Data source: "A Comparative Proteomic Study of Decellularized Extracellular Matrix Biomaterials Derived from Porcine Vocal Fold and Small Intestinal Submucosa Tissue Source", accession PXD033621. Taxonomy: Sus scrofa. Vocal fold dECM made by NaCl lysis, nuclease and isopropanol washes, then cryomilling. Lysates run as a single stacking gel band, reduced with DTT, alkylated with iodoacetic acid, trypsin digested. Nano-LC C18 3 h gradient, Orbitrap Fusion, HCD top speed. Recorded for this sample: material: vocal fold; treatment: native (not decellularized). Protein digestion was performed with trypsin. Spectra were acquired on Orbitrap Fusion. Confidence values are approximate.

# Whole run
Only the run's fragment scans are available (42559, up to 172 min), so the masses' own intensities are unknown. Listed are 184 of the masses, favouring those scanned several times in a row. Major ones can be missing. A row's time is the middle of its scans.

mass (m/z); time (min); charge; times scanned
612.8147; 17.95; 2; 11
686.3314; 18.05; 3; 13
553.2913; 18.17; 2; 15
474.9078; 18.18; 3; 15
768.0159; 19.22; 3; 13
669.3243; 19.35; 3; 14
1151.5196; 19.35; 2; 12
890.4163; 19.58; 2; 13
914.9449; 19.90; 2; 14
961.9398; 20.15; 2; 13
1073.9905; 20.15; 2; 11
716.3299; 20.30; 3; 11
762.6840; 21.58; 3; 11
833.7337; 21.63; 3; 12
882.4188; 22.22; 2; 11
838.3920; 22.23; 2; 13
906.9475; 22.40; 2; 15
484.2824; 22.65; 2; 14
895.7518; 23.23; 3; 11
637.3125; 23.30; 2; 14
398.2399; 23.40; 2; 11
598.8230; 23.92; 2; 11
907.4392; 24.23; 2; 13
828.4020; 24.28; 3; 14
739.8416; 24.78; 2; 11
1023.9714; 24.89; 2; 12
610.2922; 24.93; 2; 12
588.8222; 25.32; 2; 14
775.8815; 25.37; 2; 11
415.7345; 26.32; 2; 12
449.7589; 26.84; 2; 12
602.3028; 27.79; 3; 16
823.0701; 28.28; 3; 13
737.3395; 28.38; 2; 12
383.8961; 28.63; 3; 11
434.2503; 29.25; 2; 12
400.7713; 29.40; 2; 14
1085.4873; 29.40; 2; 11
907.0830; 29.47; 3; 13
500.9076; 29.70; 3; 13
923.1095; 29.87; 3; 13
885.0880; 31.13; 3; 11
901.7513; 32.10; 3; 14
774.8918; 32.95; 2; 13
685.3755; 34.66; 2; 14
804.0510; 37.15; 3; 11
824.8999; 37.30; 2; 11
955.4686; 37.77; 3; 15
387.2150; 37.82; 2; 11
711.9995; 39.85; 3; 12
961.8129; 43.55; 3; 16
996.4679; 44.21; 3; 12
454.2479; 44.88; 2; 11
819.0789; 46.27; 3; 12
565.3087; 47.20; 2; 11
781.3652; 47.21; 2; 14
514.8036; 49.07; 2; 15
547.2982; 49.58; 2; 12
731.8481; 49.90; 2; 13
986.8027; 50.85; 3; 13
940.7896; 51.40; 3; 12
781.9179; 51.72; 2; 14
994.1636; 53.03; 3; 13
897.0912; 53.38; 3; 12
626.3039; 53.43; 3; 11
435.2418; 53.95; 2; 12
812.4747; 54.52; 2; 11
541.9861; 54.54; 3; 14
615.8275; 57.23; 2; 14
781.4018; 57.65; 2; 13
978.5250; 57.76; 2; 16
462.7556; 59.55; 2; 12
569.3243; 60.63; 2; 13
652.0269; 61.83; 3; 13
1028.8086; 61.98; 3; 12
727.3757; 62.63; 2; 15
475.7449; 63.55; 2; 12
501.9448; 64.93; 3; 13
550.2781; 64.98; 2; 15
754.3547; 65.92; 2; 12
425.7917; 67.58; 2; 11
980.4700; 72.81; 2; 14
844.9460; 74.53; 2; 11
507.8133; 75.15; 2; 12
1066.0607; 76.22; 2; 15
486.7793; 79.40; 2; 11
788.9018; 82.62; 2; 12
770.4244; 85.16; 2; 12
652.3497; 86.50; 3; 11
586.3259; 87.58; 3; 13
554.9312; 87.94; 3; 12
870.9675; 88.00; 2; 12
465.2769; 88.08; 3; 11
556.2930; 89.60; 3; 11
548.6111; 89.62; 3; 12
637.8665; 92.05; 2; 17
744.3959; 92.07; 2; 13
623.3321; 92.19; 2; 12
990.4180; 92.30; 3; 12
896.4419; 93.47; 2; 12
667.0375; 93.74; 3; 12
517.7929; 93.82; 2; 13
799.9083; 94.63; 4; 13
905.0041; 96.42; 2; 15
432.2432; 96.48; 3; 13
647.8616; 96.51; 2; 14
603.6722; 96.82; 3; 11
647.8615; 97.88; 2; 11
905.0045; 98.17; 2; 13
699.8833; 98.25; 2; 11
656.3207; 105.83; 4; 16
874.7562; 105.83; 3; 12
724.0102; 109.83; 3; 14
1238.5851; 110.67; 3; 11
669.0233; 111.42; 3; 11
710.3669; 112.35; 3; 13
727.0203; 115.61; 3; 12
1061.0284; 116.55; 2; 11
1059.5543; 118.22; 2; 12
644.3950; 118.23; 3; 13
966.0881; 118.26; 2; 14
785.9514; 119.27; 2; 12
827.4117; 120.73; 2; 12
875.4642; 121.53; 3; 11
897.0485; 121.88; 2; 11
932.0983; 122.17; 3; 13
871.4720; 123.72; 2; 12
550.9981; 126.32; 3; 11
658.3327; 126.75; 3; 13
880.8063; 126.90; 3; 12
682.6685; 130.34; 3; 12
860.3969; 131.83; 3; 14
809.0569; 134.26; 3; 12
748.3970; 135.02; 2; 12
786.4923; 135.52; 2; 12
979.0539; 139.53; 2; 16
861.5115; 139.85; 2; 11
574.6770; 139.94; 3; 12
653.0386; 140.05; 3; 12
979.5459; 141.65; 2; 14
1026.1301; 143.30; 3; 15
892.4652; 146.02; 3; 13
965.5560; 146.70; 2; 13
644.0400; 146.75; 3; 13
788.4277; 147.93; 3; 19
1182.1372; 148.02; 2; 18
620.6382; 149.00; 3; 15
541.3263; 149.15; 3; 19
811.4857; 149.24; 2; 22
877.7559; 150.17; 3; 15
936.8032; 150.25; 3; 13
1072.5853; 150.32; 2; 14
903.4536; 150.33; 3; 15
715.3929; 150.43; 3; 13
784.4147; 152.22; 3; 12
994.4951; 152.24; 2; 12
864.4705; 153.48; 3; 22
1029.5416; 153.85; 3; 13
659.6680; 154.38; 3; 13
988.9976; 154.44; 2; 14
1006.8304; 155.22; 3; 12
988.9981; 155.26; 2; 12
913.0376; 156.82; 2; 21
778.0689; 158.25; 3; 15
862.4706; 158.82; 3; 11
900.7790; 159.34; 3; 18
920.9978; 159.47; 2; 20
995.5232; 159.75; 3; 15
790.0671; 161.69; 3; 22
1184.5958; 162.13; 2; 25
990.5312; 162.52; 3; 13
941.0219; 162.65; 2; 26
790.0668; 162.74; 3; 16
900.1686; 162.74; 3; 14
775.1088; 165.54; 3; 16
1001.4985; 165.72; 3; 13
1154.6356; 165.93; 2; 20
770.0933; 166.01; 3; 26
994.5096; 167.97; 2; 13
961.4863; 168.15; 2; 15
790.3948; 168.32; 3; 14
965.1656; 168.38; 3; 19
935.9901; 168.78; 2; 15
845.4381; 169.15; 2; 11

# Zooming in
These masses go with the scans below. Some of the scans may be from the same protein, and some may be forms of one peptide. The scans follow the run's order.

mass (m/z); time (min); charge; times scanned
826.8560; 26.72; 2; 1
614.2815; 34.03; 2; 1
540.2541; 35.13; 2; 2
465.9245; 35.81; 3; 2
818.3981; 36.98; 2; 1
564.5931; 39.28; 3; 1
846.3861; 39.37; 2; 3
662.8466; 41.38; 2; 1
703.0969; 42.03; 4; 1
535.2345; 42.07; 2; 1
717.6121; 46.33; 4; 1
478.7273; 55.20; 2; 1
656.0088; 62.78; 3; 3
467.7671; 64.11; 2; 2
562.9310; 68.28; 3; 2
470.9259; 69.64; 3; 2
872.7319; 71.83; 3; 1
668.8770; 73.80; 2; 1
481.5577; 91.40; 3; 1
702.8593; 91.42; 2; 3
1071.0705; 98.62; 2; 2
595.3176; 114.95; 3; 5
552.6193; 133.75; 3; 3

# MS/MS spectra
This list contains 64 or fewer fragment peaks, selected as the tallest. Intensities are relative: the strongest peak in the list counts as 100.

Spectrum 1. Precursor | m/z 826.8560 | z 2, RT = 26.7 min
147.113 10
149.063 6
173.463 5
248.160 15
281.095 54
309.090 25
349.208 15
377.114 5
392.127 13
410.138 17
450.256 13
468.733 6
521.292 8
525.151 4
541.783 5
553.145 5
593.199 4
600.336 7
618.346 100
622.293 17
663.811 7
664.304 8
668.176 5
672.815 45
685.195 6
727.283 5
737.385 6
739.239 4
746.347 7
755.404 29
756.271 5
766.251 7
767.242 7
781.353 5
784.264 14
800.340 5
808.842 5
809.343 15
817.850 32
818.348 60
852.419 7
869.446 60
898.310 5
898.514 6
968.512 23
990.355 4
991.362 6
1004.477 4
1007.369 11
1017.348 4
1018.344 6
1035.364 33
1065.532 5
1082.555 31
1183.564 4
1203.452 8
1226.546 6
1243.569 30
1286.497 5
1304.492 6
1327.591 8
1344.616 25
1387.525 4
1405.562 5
Explained peaks: y(1) at 147.113; y(2) at 248.160; a(2) at 281.095; b(2) at 309.090; y(3) at 349.208; int(TC(cm)N) at 377.114; b(3)-H2O at 392.127; b(3) at 410.138; y(4) at 450.256; y(5) at 521.292; y(10)(2+) at 541.783; b(4)-H2O at 553.145; y(6)-H2O at 600.336; y(6) at 618.346; y(11)(2+) at 622.293; y(12)-H2O(2+) at 663.811; y(12)-NH3(2+) at 664.304; y(12)(2+) at 672.815; b(5) at 685.195; y(13)(2+) at 746.347; y(7) at 755.404; a(6) at 756.271; b(6)-H2O at 766.251; b(6)-NH3 at 767.242; b(6) at 784.264; precursor-H2O(2+) at 817.850; precursor-NH3(2+) at 818.348; y(8)-NH3 at 852.419; y(8) at 869.446; b(7) at 898.310; y(9) at 968.512; a(8) at 1007.369; b(8)-H2O at 1017.348; b(8)-NH3 at 1018.344; b(8) at 1035.364; y(10)-NH3 at 1065.532; y(10) at 1082.555; b(10) at 1203.452; y(11)-NH3 at 1226.546; y(11) at 1243.569; b(11)-H2O at 1286.497; b(11) at 1304.492; y(12)-NH3 at 1327.591; y(12) at 1344.616; b(12) at 1405.562
Sequence: C(cm)FTC(cm)NVNHPATTTK [99%]

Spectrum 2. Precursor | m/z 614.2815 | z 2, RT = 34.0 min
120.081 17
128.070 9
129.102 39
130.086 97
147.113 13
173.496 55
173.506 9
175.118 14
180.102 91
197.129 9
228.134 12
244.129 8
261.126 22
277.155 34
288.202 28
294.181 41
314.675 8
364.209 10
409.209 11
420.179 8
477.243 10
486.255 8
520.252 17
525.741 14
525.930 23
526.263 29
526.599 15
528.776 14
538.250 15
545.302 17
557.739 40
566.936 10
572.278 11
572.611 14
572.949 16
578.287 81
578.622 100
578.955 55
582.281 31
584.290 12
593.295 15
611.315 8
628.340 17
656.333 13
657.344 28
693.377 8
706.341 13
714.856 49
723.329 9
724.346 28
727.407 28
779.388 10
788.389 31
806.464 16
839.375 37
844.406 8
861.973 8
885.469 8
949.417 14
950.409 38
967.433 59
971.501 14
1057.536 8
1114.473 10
Explained peaks: F immonium at 120.081; y(1)-H2O at 129.102; y(1)-NH3 at 130.086; y(1) at 147.113; b(2)-CH4SO at 197.129; b(2) at 261.126; y(2)-NH3 at 277.155; y(2) at 294.181; y(3) at 409.209; y(9)-CH4SO(2+) at 525.741; y(4) at 538.250; y(9)(2+) at 557.739; precursor-CH4SO(2+) at 582.281; y(6)-H2O at 706.341; y(6) at 724.346; y(7) at 839.375; y(8)-H2O at 949.417; y(8)-NH3 at 950.409; y(8) at 967.433; y(9) at 1114.473
Sequence: IM(ox)QDSVEDFK [99%]

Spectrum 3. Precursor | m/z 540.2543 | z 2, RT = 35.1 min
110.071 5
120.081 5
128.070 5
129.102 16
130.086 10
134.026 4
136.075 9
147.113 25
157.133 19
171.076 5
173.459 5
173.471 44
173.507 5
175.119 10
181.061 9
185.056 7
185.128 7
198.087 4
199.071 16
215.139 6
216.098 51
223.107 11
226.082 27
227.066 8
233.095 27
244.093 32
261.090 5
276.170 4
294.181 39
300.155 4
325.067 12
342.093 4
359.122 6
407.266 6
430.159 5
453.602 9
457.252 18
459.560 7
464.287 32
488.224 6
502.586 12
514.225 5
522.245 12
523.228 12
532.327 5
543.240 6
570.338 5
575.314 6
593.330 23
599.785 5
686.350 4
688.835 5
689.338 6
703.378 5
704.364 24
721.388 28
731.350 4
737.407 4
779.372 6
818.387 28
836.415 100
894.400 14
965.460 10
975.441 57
Explained peaks: F immonium at 120.081; y(1)-H2O at 129.102; y(1)-NH3 at 130.086; y(1) at 147.113; a(2) at 216.098; b(2)-H2O at 226.082; b(2)-NH3 at 227.066; b(2) at 244.093; y(2)-H2O at 276.170; y(2) at 294.181; int(EGL) at 300.155; b(3)-NH3 at 342.093; b(3) at 359.122; y(3) at 407.266; int(DQEG) at 430.159; y(4) at 464.287; y(5)-H2O at 575.314; y(5) at 593.330; y(6)-H2O at 703.378; y(6)-NH3 at 704.364; y(6) at 721.388; y(7) at 836.415; y(8) at 965.460
Sequence: NEDQEGLFK [99%]

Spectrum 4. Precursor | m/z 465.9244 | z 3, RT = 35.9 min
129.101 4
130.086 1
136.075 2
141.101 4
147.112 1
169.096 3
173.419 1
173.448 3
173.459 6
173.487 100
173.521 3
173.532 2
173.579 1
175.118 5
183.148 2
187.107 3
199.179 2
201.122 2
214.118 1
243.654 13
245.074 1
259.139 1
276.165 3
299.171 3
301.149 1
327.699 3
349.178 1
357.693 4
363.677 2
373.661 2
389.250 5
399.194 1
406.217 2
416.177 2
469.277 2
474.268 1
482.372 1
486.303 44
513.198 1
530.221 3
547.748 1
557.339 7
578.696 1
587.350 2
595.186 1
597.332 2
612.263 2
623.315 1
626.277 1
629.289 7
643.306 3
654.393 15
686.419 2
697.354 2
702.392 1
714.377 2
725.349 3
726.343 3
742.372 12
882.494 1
Explained peaks: y(1) at 175.118; b(2) at 214.118; y(4)(2+) at 243.654; y(2)-NH3 at 259.139; y(2) at 276.165; y(6)(2+) at 327.699; y(3) at 389.250; int(NK(cm)D) at 416.177; y(4)-NH3 at 469.277; y(4) at 486.303; int(NNK(cm)D) at 530.221; y(5) at 557.339; b(5)-NH3 at 612.263; b(5) at 629.289; y(6) at 654.393; a(6) at 714.377; b(6)-NH3 at 725.349; b(6) at 742.372; y(8) at 882.494
Sequence: VNNK(cm)DLPAPITR [70%]

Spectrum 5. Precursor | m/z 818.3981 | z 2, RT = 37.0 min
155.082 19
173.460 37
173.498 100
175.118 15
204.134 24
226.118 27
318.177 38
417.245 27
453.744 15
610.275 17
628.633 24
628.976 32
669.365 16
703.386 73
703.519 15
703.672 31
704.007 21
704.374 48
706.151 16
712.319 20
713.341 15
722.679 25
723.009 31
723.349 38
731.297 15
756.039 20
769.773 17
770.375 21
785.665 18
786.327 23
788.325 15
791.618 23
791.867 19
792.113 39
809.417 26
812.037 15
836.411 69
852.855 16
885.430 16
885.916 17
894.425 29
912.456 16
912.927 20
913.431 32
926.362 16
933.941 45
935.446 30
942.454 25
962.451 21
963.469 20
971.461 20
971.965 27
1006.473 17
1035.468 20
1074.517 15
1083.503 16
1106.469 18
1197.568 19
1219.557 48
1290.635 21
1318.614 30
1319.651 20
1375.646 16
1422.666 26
Explained peaks: y(2) at 204.134; y(4) at 318.177; y(5) at 417.245; b(12)(2+) at 610.275; b(7)-NH3 at 713.341; b(11) at 1106.469; y(13) at 1197.568; b(12) at 1219.557; b(13) at 1318.614; b(14) at 1375.646; y(15) at 1422.666
Sequence: GRPQGFSC(cm)GSAIVGGGK [90%]

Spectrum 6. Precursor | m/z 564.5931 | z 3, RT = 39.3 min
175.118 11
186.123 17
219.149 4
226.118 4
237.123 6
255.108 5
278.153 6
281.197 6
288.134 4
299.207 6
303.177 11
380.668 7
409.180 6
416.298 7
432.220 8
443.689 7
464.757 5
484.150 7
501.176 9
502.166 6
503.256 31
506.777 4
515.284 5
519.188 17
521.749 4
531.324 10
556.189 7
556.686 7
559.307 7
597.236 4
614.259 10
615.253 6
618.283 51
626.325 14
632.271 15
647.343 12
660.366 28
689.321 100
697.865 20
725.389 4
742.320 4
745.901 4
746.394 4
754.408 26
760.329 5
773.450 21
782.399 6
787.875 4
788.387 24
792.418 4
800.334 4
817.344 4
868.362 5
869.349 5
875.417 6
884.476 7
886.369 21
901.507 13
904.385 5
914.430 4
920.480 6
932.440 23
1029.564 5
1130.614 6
Explained peaks: y(1) at 175.118; y(2) at 303.177; y(3) at 432.220; b(4)-H2O at 501.176; y(4) at 503.256; b(4) at 519.188; y(10)-H2O(2+) at 521.749; b(5)-H2O at 614.259; y(5) at 618.283; b(5) at 632.271; y(6) at 689.321; b(6)-H2O at 742.320; b(6) at 760.329; y(7) at 788.387; b(7) at 817.344; y(8) at 875.417; b(8)-H2O at 886.369; b(8) at 904.385; y(9)-H2O at 914.430; y(9) at 932.440
Sequence: QC(cm)QTLQGSVADAEQR [99%]
Likely also present: GKLTYTQQLEDLKR [z=3] - b(2) at 186.123; b(3) at 299.207; y(3) at 416.298; y(4) at 531.324; y(5) at 660.366; y(6) at 773.450; b(7) at 792.418; y(7) at 901.507; b(8) at 920.480; y(8) at 1029.564; y(9) at 1130.614

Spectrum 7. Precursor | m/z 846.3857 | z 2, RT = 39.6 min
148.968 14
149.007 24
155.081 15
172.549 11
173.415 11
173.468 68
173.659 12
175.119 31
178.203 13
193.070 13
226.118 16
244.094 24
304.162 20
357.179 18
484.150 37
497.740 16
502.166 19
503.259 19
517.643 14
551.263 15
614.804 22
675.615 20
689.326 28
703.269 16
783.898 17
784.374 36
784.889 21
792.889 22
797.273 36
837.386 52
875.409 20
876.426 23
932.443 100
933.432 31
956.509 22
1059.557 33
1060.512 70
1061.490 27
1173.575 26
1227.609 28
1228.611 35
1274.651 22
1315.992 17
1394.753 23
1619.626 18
The same neutral mass as scan 6, in a different charge state and at about the same time. Shared peaks include that scan's y(1), y(4), y(6), y(8) and y(9).
Explained peaks: y(1) at 175.119; int(VADA) at 357.179; b(4)-NH3 at 502.166; y(4) at 503.259; y(6) at 689.326; precursor-H2O(2+) at 837.386; y(8) at 875.409; y(9) at 932.443; y(10) at 1060.512; y(11) at 1173.575; y(12) at 1274.651
Sequence: QC(cm)QTLQGSVADAEQR [99%]

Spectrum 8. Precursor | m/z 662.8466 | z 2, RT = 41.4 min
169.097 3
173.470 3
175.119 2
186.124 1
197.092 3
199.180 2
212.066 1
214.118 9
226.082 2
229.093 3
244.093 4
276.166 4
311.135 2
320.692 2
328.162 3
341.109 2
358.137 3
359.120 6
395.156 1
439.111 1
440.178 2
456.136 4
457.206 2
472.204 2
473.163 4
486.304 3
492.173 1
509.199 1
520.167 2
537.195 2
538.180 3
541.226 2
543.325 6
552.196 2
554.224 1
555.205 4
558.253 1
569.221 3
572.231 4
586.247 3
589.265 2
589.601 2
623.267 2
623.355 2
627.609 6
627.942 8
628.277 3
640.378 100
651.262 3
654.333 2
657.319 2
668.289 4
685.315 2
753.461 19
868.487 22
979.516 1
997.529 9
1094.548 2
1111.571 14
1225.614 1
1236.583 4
Explained peaks: y(1) at 175.119; a(2) at 186.124; b(2)-NH3 at 197.092; b(2) at 214.118; int(NE-H2O) at 226.082; int(NN) at 229.093; int(NE) at 244.093; y(2) at 276.166; b(3)-NH3 at 311.135; y(6)(2+) at 320.692; b(3) at 328.162; int(NED-H2O) at 341.109; int(NNE) at 358.137; int(NED) at 359.120; b(4)-NH3 at 440.178; b(4) at 457.206; int(NEDL) at 472.204; int(NNED) at 473.163; y(4) at 486.304; y(5) at 543.325; b(5)-H2O at 554.224; b(5)-NH3 at 555.205; b(5) at 572.231; y(6)-NH3 at 623.355; y(6) at 640.378; precursor-NH3(2+) at 654.333; a(6) at 657.319; b(6)-NH3 at 668.289; b(6) at 685.315; y(7) at 753.461; y(8) at 868.487; y(9)-H2O at 979.516; y(9) at 997.529; y(10)-NH3 at 1094.548; y(10) at 1111.571; y(11) at 1225.614
Sequence: VNNEDLPGPITR [99%]

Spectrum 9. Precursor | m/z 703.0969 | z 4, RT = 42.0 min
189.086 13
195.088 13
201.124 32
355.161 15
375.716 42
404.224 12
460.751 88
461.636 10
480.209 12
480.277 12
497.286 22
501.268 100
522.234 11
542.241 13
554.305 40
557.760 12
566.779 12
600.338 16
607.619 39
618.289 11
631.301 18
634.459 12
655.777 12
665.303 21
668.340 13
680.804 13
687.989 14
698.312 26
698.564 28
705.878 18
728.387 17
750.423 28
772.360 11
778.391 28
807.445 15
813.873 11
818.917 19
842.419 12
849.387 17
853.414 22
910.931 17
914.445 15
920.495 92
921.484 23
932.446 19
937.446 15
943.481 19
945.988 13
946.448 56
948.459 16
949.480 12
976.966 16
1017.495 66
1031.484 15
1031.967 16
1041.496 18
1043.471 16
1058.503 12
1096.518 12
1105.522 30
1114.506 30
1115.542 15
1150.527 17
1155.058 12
Explained peaks: int(PEQ) at 355.161; y(4) at 501.268; y(5) at 600.338; b(14)(2+) at 705.878; y(6) at 728.387; b(16)(2+) at 818.917; b(17)-H2O(2+) at 853.414; y(8) at 914.445; b(19)(2+) at 948.459; b(20)(2+) at 976.966; b(21)(2+) at 1041.496; b(22)-H2O(2+) at 1096.518; b(22)(2+) at 1105.522; b(23)(2+) at 1155.058
Sequence: LGHGLLSGEYSKPAPESGDGEQVPEQK [90%]

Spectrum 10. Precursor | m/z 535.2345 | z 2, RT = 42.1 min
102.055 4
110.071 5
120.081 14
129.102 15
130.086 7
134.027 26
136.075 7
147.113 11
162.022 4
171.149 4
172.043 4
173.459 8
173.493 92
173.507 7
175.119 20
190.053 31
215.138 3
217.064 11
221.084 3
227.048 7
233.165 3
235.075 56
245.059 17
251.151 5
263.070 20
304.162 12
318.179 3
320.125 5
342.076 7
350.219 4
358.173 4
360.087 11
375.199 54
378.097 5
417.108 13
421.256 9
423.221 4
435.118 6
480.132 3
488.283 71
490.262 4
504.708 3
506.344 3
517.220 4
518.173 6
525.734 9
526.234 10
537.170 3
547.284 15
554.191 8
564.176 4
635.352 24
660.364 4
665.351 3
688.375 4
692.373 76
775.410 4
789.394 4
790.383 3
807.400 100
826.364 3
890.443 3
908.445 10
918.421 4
Explained peaks: E immonium at 102.055; F immonium at 120.081; a(1) at 134.027; y(1) at 175.119; a(2) at 235.075; b(2)-H2O at 245.059; b(2) at 263.070; y(2) at 304.162; y(5)(2+) at 318.179; int(DGF) at 320.125; y(3)-NH3 at 358.173; b(3)-H2O at 360.087; y(3) at 375.199; b(3) at 378.097; b(4)-H2O at 417.108; b(4) at 435.118; y(4) at 488.283; precursor-H2O(2+) at 526.234; b(5)-H2O at 564.176; y(5) at 635.352; y(6) at 692.373; y(7)-H2O at 789.394; y(7) at 807.400; y(8)-H2O at 890.443; y(8) at 908.445
Sequence: C(cm)TDGFIAER [99%]

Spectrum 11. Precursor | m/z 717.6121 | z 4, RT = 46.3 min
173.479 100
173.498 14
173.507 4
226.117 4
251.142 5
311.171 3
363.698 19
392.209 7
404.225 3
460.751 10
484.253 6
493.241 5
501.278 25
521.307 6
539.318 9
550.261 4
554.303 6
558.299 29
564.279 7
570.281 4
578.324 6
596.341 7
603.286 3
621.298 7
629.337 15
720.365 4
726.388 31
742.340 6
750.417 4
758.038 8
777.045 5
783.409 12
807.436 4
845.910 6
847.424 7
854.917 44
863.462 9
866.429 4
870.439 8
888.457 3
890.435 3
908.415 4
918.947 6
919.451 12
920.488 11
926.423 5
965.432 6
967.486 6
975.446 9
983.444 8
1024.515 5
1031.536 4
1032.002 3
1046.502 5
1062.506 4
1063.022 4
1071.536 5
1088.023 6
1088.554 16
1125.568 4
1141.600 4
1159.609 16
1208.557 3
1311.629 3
Explained peaks: a(3) at 311.171; y(6)-H2O(2+) at 363.698; y(6)-H2O at 726.388; y(9) at 1031.536; b(9)-NH3 at 1062.506; y(18)-NH3(2+) at 1071.536; y(10)-H2O at 1141.600; y(10) at 1159.609; b(10) at 1208.557
Sequence: (pyro)-QVQQELQELEMQIQQLSSELQAQR [25%]

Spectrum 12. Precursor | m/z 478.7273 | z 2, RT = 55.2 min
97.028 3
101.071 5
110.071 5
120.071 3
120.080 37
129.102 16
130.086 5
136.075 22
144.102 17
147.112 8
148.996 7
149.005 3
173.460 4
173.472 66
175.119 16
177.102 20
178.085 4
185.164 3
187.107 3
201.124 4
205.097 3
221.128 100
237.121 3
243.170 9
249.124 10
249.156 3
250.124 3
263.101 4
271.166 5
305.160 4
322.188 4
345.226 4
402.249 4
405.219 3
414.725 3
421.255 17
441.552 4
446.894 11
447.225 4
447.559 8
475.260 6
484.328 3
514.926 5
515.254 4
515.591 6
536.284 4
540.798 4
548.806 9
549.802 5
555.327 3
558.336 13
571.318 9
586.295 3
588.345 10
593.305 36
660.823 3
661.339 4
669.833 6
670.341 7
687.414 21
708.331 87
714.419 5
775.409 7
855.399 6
Explained peaks: F immonium at 120.080; y(1) at 175.119; a(2) at 221.128; b(2) at 249.124; int(FD) at 263.101; y(2)-NH3 at 305.160; y(2) at 322.188; y(3) at 421.255; y(4) at 536.284; y(5) at 593.305; y(6) at 708.331; y(7) at 855.399
Sequence: TFDGDVFR [99%]

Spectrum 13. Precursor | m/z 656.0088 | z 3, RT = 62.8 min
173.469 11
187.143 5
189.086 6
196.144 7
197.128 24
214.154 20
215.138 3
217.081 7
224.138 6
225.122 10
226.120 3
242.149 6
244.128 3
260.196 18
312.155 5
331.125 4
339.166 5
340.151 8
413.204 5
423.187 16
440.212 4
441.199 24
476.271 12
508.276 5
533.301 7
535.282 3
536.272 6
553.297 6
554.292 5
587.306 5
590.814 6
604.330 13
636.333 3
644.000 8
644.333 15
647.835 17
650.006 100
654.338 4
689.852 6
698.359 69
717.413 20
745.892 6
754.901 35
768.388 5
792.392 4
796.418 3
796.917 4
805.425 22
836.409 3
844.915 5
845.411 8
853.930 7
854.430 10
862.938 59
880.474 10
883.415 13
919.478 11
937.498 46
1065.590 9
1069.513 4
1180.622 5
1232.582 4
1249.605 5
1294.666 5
Explained peaks: int(TL-CO) at 187.143; int(DT-CO) at 189.086; int(TL-H2O) at 197.128; a(2) at 214.154; int(TL) at 215.138; int(DT) at 217.081; b(2)-H2O at 224.138; b(2)-NH3 at 225.122; b(2) at 242.149; int(DK) at 244.128; y(2) at 260.196; int(TND) at 331.125; b(3)-H2O at 339.166; b(3)-NH3 at 340.151; b(4)-H2O at 440.212; b(4)-NH3 at 441.199; y(4) at 476.271; y(9)(2+) at 533.301; b(5)-H2O at 553.297; y(5)-NH3 at 587.306; y(10)(2+) at 590.814; y(5) at 604.330; y(11)(2+) at 647.835; precursor-H2O(3+) at 650.006; y(12)-NH3(2+) at 689.852; y(12)(2+) at 698.359; y(6) at 717.413; y(13)(2+) at 754.901; b(7)-H2O at 768.388; y(14)-H2O(2+) at 796.418; y(14)-NH3(2+) at 796.917; y(14)(2+) at 805.425; b(15)-H2O(2+) at 844.915; b(15)-H2O(2+)+i at 845.411; y(15)-NH3(2+) at 854.430; y(15)(2+) at 862.938; y(7) at 880.474; b(8)-H2O at 883.415; y(16)(2+) at 919.478; y(8) at 937.498; y(9) at 1065.590; b(10)-NH3 at 1069.513; y(10) at 1180.622; b(11)-NH3 at 1232.582; b(11) at 1249.605; y(11) at 1294.666
Sequence: QLDTLTNDKGYLQSELK [99%]

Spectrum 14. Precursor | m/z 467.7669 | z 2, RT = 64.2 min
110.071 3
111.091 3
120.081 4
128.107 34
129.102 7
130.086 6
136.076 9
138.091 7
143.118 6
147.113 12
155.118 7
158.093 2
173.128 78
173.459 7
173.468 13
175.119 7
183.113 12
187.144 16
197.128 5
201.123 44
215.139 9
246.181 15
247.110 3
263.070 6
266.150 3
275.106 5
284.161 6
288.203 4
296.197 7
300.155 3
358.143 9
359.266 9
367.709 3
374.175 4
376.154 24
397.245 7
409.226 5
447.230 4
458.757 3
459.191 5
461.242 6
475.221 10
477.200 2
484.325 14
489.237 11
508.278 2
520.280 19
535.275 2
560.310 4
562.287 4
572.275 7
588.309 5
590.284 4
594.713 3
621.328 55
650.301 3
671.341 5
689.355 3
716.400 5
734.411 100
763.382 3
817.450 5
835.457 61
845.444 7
Explained peaks: y(1)-H2O at 129.102; y(1)-NH3 at 130.086; y(1) at 147.113; a(2) at 173.128; b(2)-H2O at 183.113; int(TL-CO) at 187.144; int(TL-H2O) at 197.128; b(2) at 201.123; int(TL) at 215.139; y(2) at 246.181; int(C(cm)L-CO) at 247.110; int(TC(cm)) at 263.070; int(C(cm)L) at 275.106; b(3)-H2O at 296.197; int(LTC(cm)-H2O) at 358.143; y(3) at 359.266; y(6)(2+) at 367.709; int(C(cm)LV) at 374.175; int(LTC(cm)) at 376.154; b(4)-H2O at 397.245; y(7)-H2O(2+) at 409.226; precursor-H2O(2+) at 458.757; int(TC(cm)LV) at 475.221; int(TLTC(cm)) at 477.200; int(LTC(cm)L) at 489.237; y(4) at 520.280; y(5) at 621.328; b(6)-H2O at 671.341; b(6) at 689.355; y(6)-H2O at 716.400; y(6) at 734.411; y(7)-H2O at 817.450; y(7) at 835.457
Sequence: VTLTC(cm)LVK [99%]

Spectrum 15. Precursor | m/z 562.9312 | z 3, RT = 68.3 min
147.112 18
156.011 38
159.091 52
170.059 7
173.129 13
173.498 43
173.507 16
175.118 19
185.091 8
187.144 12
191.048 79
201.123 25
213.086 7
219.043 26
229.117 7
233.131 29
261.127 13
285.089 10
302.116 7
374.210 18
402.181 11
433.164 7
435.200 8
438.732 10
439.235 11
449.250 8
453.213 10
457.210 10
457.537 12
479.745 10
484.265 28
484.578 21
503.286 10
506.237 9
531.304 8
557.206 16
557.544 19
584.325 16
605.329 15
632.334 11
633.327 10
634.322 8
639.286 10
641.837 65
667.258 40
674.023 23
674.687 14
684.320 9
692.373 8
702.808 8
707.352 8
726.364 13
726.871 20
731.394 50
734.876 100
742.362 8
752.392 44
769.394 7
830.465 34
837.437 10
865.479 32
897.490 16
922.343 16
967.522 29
Explained peaks: y(1) at 147.112; W immonium at 159.091; int(SI-CO) at 173.129; a(2) at 191.048; int(SI) at 201.123; b(2) at 219.043; int(VE) at 229.117; int(WD) at 302.116; int(DSIH) at 453.213; y(8)(2+) at 484.265; y(4) at 503.286; y(10)(2+) at 584.325; y(5) at 632.334; y(11)-NH3(2+) at 633.327; y(11)(2+) at 641.837; y(12)-NH3(2+) at 726.364; y(12)-NH3(2+)+i at 726.871; y(6) at 731.394; y(12)(2+) at 734.876; y(7) at 830.465; y(8) at 967.522
Sequence: GC(cm)WDSIHVVEVQEK [99%]

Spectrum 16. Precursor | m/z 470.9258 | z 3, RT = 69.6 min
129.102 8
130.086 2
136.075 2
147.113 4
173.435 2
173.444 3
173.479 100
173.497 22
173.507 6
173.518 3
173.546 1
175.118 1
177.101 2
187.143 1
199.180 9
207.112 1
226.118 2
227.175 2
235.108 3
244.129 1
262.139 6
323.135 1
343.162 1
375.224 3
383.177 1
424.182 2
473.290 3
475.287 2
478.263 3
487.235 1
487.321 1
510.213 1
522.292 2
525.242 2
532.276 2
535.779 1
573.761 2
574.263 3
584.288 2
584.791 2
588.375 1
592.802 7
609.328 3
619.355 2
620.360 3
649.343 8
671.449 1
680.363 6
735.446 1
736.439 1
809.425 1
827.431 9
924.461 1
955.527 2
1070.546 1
Explained peaks: y(1)-H2O at 129.102; y(1)-NH3 at 130.086; y(1) at 147.113; a(2) at 199.180; b(2) at 227.175; y(2)-H2O at 244.129; y(2) at 262.139; int(LND) at 343.162; y(3) at 375.224; y(8)(2+) at 478.263; y(4) at 522.292; y(9)(2+) at 535.779; y(10)-NH3(2+) at 584.288; y(10)-NH3(2+)+i at 584.791; y(10)(2+) at 592.802; y(5) at 609.328; y(11)(2+) at 649.343; y(6) at 680.363; y(7)-H2O at 809.425; y(7) at 827.431; y(8) at 955.527; y(9) at 1070.546
Sequence: ILNDKFASFIDK [99%]

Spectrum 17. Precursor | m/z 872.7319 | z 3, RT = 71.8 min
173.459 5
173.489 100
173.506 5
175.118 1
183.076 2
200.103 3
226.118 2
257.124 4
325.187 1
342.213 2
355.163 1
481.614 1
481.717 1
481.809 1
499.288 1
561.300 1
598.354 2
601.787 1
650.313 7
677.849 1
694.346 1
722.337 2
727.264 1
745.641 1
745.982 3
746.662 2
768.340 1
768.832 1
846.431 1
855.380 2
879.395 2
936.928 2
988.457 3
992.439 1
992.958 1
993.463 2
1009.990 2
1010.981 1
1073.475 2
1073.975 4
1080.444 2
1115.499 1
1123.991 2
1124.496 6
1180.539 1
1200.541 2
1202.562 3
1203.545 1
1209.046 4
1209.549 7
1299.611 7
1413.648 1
Explained peaks: y(1) at 175.118; b(2)-NH3 at 183.076; b(2) at 200.103; b(3) at 257.124; y(9)(2+) at 601.787; y(10)(2+) at 650.313; y(5) at 694.346; y(14)(2+) at 879.395; y(7) at 992.439; y(16)(2+) at 992.958; y(16)(2+)+i at 993.463; y(17)(2+) at 1073.475; y(17)(2+)+i at 1073.975; y(18)-NH3(2+) at 1115.499; y(18)(2+) at 1123.991; y(18)(2+)+i at 1124.496; y(19)(2+) at 1180.539; y(20)-NH3(2+) at 1200.541; y(9) at 1202.562; b(11) at 1203.545; y(20)(2+) at 1209.046; y(20)(2+)+i at 1209.549; y(10) at 1299.611; y(11) at 1413.648
Sequence: AQGLTC(cm)LNSEQNPPLC(cm)HNYELR [99%]
Likely also present: VDKGVVPLAGTDGETTTQGLDGLSER [z=3] - b(5) at 499.288; y(5) at 561.300; b(6) at 598.354; y(8) at 846.431

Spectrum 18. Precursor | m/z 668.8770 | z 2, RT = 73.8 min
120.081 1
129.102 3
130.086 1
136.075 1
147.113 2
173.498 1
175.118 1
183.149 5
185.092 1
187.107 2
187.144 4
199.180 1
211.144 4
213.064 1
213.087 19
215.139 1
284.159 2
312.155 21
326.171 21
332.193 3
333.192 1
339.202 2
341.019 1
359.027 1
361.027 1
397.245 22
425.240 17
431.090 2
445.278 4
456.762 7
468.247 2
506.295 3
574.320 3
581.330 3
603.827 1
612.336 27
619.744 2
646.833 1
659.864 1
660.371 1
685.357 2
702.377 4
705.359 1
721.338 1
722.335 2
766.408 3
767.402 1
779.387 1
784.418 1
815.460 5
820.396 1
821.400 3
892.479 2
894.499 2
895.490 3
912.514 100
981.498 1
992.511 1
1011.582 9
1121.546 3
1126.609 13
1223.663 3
Explained peaks: y(1)-H2O at 129.102; y(1)-NH3 at 130.086; y(1) at 147.113; a(2) at 183.149; int(PD-CO) at 185.092; b(2) at 211.144; int(PD) at 213.087; int(PDV) at 312.155; b(3) at 326.171; y(3) at 332.193; int(PLQ) at 339.202; a(4) at 397.245; b(4) at 425.240; y(4) at 445.278; y(8)(2+) at 456.762; int(PLQE) at 468.247; y(9)(2+) at 506.295; y(5) at 574.320; int(PLQEL) at 581.330; y(11)-NH3(2+) at 603.827; y(11)(2+) at 612.336; y(6)-NH3 at 685.357; y(6) at 702.377; y(7) at 815.460; b(8) at 892.479; y(8)-H2O at 894.499; y(8)-NH3 at 895.490; y(8) at 912.514; y(9) at 1011.582; y(10) at 1126.609; y(11) at 1223.663
Sequence: LPDVPLQELGQK [99%]

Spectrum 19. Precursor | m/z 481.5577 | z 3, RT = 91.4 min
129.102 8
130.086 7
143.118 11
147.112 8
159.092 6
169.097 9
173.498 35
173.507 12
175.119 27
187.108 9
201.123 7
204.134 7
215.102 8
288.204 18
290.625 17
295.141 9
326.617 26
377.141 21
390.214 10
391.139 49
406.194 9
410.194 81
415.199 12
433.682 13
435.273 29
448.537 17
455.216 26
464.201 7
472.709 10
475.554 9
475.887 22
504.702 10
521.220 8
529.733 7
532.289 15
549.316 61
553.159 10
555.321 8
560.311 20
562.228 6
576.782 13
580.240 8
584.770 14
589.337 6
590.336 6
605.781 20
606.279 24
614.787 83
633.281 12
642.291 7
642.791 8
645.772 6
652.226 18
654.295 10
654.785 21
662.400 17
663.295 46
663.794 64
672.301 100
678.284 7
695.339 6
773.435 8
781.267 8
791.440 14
Explained peaks: y(1) at 175.119; a(2) at 187.108; b(2) at 215.102; y(2) at 288.204; y(10)(3+) at 410.194; y(3) at 435.273; y(11)(3+) at 448.537; y(7)-NH3(2+) at 464.201; y(7)(2+) at 472.709; precursor-H2O(3+) at 475.554; precursor-NH3(3+) at 475.887; y(8)-NH3(2+) at 521.220; y(8)(2+) at 529.733; y(4)-NH3 at 532.289; y(4) at 549.316; y(10)-H2O(2+) at 605.781; y(10)-NH3(2+) at 606.279; y(10)(2+) at 614.787; b(6) at 652.226; y(5) at 662.400; y(11)-H2O(2+) at 663.295; y(11)-NH3(2+) at 663.794; y(11)(2+) at 672.301; y(6)-H2O at 773.435; b(7) at 781.267; y(6) at 791.440
Sequence: VDGLNDEINFLR with a calcium ion in place of two protons (+37.947 Da); the site is not settled [90%]

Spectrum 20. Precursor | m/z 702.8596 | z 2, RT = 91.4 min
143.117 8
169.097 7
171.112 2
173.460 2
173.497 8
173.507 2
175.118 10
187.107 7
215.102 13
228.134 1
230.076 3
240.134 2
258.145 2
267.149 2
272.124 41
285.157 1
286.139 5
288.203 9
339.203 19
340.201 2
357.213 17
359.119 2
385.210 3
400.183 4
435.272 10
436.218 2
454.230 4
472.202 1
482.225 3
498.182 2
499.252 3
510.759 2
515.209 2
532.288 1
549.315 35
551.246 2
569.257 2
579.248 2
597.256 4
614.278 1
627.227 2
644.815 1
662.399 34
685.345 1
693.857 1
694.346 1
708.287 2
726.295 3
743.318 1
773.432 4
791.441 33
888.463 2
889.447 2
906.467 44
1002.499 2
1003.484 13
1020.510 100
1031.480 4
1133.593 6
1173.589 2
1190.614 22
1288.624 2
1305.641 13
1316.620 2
Compared with scan 19, the neutral mass is about 37.95 Da lighter. The peaks in common include that scan's b(2), y(1), y(2), y(3), y(4), y(5) and y(6). Moved by the same mass, divided by the ion's charge: that scan's b(6) to 614.278, b(7) to 743.318, y(8)(2+) to 510.759.
Explained peaks: int(GL-CO) at 143.117; int(GL) at 171.112; y(1) at 175.118; a(2) at 187.107; b(2) at 215.102; int(LN) at 228.134; int(ND) at 230.076; b(3) at 272.124; int(GLN) at 285.157; int(DGL) at 286.139; y(2) at 288.203; a(4) at 357.213; int(NDE) at 359.119; b(4) at 385.210; int(DGLN) at 400.183; y(3) at 435.272; int(LNDE) at 472.202; b(5)-NH3 at 482.225; b(5) at 499.252; y(8)(2+) at 510.759; y(4)-NH3 at 532.288; y(4) at 549.315; b(6)-NH3 at 597.256; b(6) at 614.278; y(11)-NH3(2+) at 644.815; y(5) at 662.399; precursor-H2O(2+) at 693.857; precursor-NH3(2+) at 694.346; b(7)-NH3 at 726.295; b(7) at 743.318; y(6)-H2O at 773.432; y(6) at 791.441; y(7)-H2O at 888.463; y(7)-NH3 at 889.447; y(7) at 906.467; y(8)-H2O at 1002.499; y(8)-NH3 at 1003.484; y(8) at 1020.510; y(9) at 1133.593; y(10)-NH3 at 1173.589; y(10) at 1190.614; y(11)-NH3 at 1288.624; y(11) at 1305.641
Sequence: VDGLNDEINFLR [99%]

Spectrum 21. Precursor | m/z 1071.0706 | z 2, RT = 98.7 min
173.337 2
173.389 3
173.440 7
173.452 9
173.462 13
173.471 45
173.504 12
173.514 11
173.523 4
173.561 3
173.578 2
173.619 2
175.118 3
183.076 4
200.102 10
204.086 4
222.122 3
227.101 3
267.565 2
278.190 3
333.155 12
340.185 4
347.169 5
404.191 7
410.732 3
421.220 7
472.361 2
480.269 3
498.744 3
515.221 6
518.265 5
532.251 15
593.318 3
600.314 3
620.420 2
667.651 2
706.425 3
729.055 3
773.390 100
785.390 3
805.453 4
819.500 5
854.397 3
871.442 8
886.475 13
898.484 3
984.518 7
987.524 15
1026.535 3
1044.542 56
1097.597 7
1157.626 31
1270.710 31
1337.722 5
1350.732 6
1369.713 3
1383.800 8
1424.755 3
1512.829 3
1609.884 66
Explained peaks: y(1) at 175.118; b(2)-NH3 at 183.076; b(2) at 200.102; int(PE) at 227.101; int(QFG) at 333.155; int(PEI) at 340.185; b(3) at 347.169; b(4) at 404.191; b(5)-NH3 at 515.221; y(5) at 518.265; b(5) at 532.251; y(8) at 773.390; y(16)(2+) at 805.453; b(8)-NH3 at 854.397; b(8) at 871.442; y(9) at 886.475; b(9) at 984.518; y(10) at 987.524; y(11)-H2O at 1026.535; y(11) at 1044.542; b(10) at 1097.597; y(12) at 1157.626; y(13) at 1270.710; b(13)-H2O at 1350.732; y(14) at 1383.800; y(15) at 1512.829; y(16) at 1609.884
Sequence: AQFGQPEILLGTIPGTGGTQR [99%]

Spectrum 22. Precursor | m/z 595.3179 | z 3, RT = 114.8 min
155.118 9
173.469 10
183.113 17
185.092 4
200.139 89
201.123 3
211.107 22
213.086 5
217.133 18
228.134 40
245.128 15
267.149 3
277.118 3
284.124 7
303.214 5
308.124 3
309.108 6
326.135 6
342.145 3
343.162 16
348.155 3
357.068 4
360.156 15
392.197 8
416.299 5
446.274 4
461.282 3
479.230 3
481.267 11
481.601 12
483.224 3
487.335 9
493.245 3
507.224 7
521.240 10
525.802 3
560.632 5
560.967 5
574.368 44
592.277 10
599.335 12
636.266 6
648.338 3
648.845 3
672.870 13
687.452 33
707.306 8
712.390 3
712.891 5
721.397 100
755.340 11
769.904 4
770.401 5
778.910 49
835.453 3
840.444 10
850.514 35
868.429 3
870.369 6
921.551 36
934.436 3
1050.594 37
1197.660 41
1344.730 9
Explained peaks: int(IS-H2O) at 183.113; int(DP-CO) at 185.092; a(2) at 200.139; int(IS) at 201.123; b(2)-NH3 at 211.107; int(DP) at 213.086; int(PF-CO) at 217.133; b(2) at 228.134; int(PF) at 245.128; int(FE) at 277.118; y(2) at 303.214; b(3)-NH3 at 326.135; b(3) at 343.162; int(FEA) at 348.155; int(DPF) at 360.156; int(PFF) at 392.197; y(3) at 416.299; y(8)(2+) at 461.282; y(12)(3+) at 481.267; y(12)(3+)+i at 481.601; y(4) at 487.335; int(DPFF) at 507.224; int(PFFE) at 521.240; y(9)(2+) at 525.802; y(5) at 574.368; int(PFFEA) at 592.277; y(10)(2+) at 599.335; y(11)(2+) at 672.870; y(6) at 687.452; y(12)-H2O(2+) at 712.390; y(12)-H2O(2+)+i at 712.891; y(12)(2+) at 721.397; int(PFFEAY) at 755.340; y(13)-H2O(2+) at 769.904; y(13)-NH3(2+) at 770.401; y(13)(2+) at 778.910; y(14)(2+) at 835.453; y(7) at 850.514; y(8) at 921.551; b(8) at 934.436; y(9) at 1050.594; y(10) at 1197.660; y(11) at 1344.730
Sequence: NLDPFFEAYISALRK [99%]

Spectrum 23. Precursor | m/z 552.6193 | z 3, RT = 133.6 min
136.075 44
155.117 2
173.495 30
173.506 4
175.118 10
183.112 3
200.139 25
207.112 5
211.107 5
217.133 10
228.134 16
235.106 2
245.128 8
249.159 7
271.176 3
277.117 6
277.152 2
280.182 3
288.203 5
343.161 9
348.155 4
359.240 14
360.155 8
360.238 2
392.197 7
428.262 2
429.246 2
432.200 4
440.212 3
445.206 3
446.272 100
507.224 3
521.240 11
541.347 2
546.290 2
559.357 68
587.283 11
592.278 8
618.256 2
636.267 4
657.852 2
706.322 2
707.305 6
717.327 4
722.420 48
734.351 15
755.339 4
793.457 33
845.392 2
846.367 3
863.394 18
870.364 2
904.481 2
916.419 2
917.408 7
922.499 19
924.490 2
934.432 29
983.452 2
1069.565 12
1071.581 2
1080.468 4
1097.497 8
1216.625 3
Against scan 22, this peptide measures about 128.10 Da lighter. The peaks in common include that scan's b(2), b(3) and b(8). Moved by the same mass: scan 22's y(2) to 175.118 (y(1) here), y(3) to 288.203 (y(2) here), y(4) to 359.240 (y(3) here), y(5) to 446.272 (y(4) here), y(6) to 559.357 (y(5) here).
Explained peaks: Y immonium at 136.075; y(1) at 175.118; a(2) at 200.139; int(AY-CO) at 207.112; b(2)-NH3 at 211.107; int(PF-CO) at 217.133; b(2) at 228.134; int(AY) at 235.106; int(PF) at 245.128; y(2)-NH3 at 271.176; int(FE) at 277.117; y(5)(2+) at 280.182; y(2) at 288.203; b(3) at 343.161; int(FEA) at 348.155; y(3) at 359.240; int(DPF) at 360.155; int(PFF) at 392.197; y(4)-H2O at 428.262; y(4)-NH3 at 429.246; b(4) at 440.212; y(4) at 446.272; int(DPFF) at 507.224; int(PFFE) at 521.240; y(5)-H2O at 541.347; y(5) at 559.357; b(5) at 587.283; int(PFFEA) at 592.278; b(6)-NH3 at 717.327; y(6) at 722.420; b(6) at 734.351; int(PFFEAY) at 755.339; y(7) at 793.457; b(7)-NH3 at 846.367; b(7) at 863.394; y(8)-H2O at 904.481; b(8)-H2O at 916.419; b(8)-NH3 at 917.408; y(8) at 922.499; b(8) at 934.432; y(9) at 1069.565; b(9)-NH3 at 1080.468; b(9) at 1097.497
Sequence: NLDPFFEAYISALR [99%]

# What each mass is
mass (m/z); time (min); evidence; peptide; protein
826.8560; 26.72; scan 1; C(cm)FTC(cm)NVNHPATTTK; IGHG
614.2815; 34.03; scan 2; IM(ox)QDSVEDFK; KRT4 (or a close relative)
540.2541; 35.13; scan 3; NEDQEGLFK; MUC5B
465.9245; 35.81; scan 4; VNNK(cm)DLPAPITR (uncertain); IGHG, if the peptide is right
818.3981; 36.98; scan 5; GRPQGFSC(cm)GSAIVGGGK; KRT4 (or a close relative)
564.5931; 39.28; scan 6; QC(cm)QTLQGSVADAEQR; KRT4 (or a close relative)
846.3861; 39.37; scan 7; QC(cm)QTLQGSVADAEQR; KRT4 (or a close relative)
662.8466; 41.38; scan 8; VNNEDLPGPITR; a variant or close relative of IGHG
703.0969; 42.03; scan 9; LGHGLLSGEYSKPAPESGDGEQVPEQK; USP5
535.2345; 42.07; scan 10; C(cm)TDGFIAER; VTN
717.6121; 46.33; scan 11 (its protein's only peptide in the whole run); (pyro)-QVQQELQELEMQIQQLSSELQAQR (only a guess); SFI1, if the peptide is right (rests on one peptide)
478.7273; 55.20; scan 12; TFDGDVFR; MUC5B
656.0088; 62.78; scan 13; QLDTLTNDKGYLQSELK; KRT4 (or a close relative)
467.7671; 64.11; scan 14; VTLTC(cm)LVK; a variant or close relative of IGHG
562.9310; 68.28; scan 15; GC(cm)WDSIHVVEVQEK; CAPZB
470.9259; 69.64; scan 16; ILNDKFASFIDK; KRT4 (or a close relative)
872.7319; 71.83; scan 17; AQGLTC(cm)LNSEQNPPLC(cm)HNYELR; MUC5B
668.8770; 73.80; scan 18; LPDVPLQELGQK; MUC5B
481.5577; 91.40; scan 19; VDGLNDEINFLR and a calcium ion in place of two protons (+37.947 Da), position not fixed by the fragments; KRT4 (or a close relative)
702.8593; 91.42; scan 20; VDGLNDEINFLR; KRT4 (or a close relative)
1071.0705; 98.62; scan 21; AQFGQPEILLGTIPGTGGTQR; ECHS1
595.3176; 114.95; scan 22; NLDPFFEAYISALRK; KRT4 (or a close relative)
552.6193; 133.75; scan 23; NLDPFFEAYISALR; KRT4 (or a close relative)

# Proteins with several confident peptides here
- Scans 1, 8 and 14: 3 peptides of IgG heavy chain (IGHG, L8B0R9) or of its close relatives. Scan 4 may belong here too.
- Scans 2, 5, 6, 7, 13, 16, 19, 20, 22 and 23: 8 peptides of Keratin 8 (KRT4, A0A8D1ZQ85). These scans cover residues 10-26, 152-163, 192-233, 271-282 and 384-398 of its 535 residues.
- Scans 3, 12, 17 and 18: 4 peptides of Mucin 5B, oligomeric mucus/gel-forming (MUC5B, A0A8W4FBP7). These scans cover residues 36-43, 1339-1350, 1356-1377 and 2007-2015 of its 4385 residues.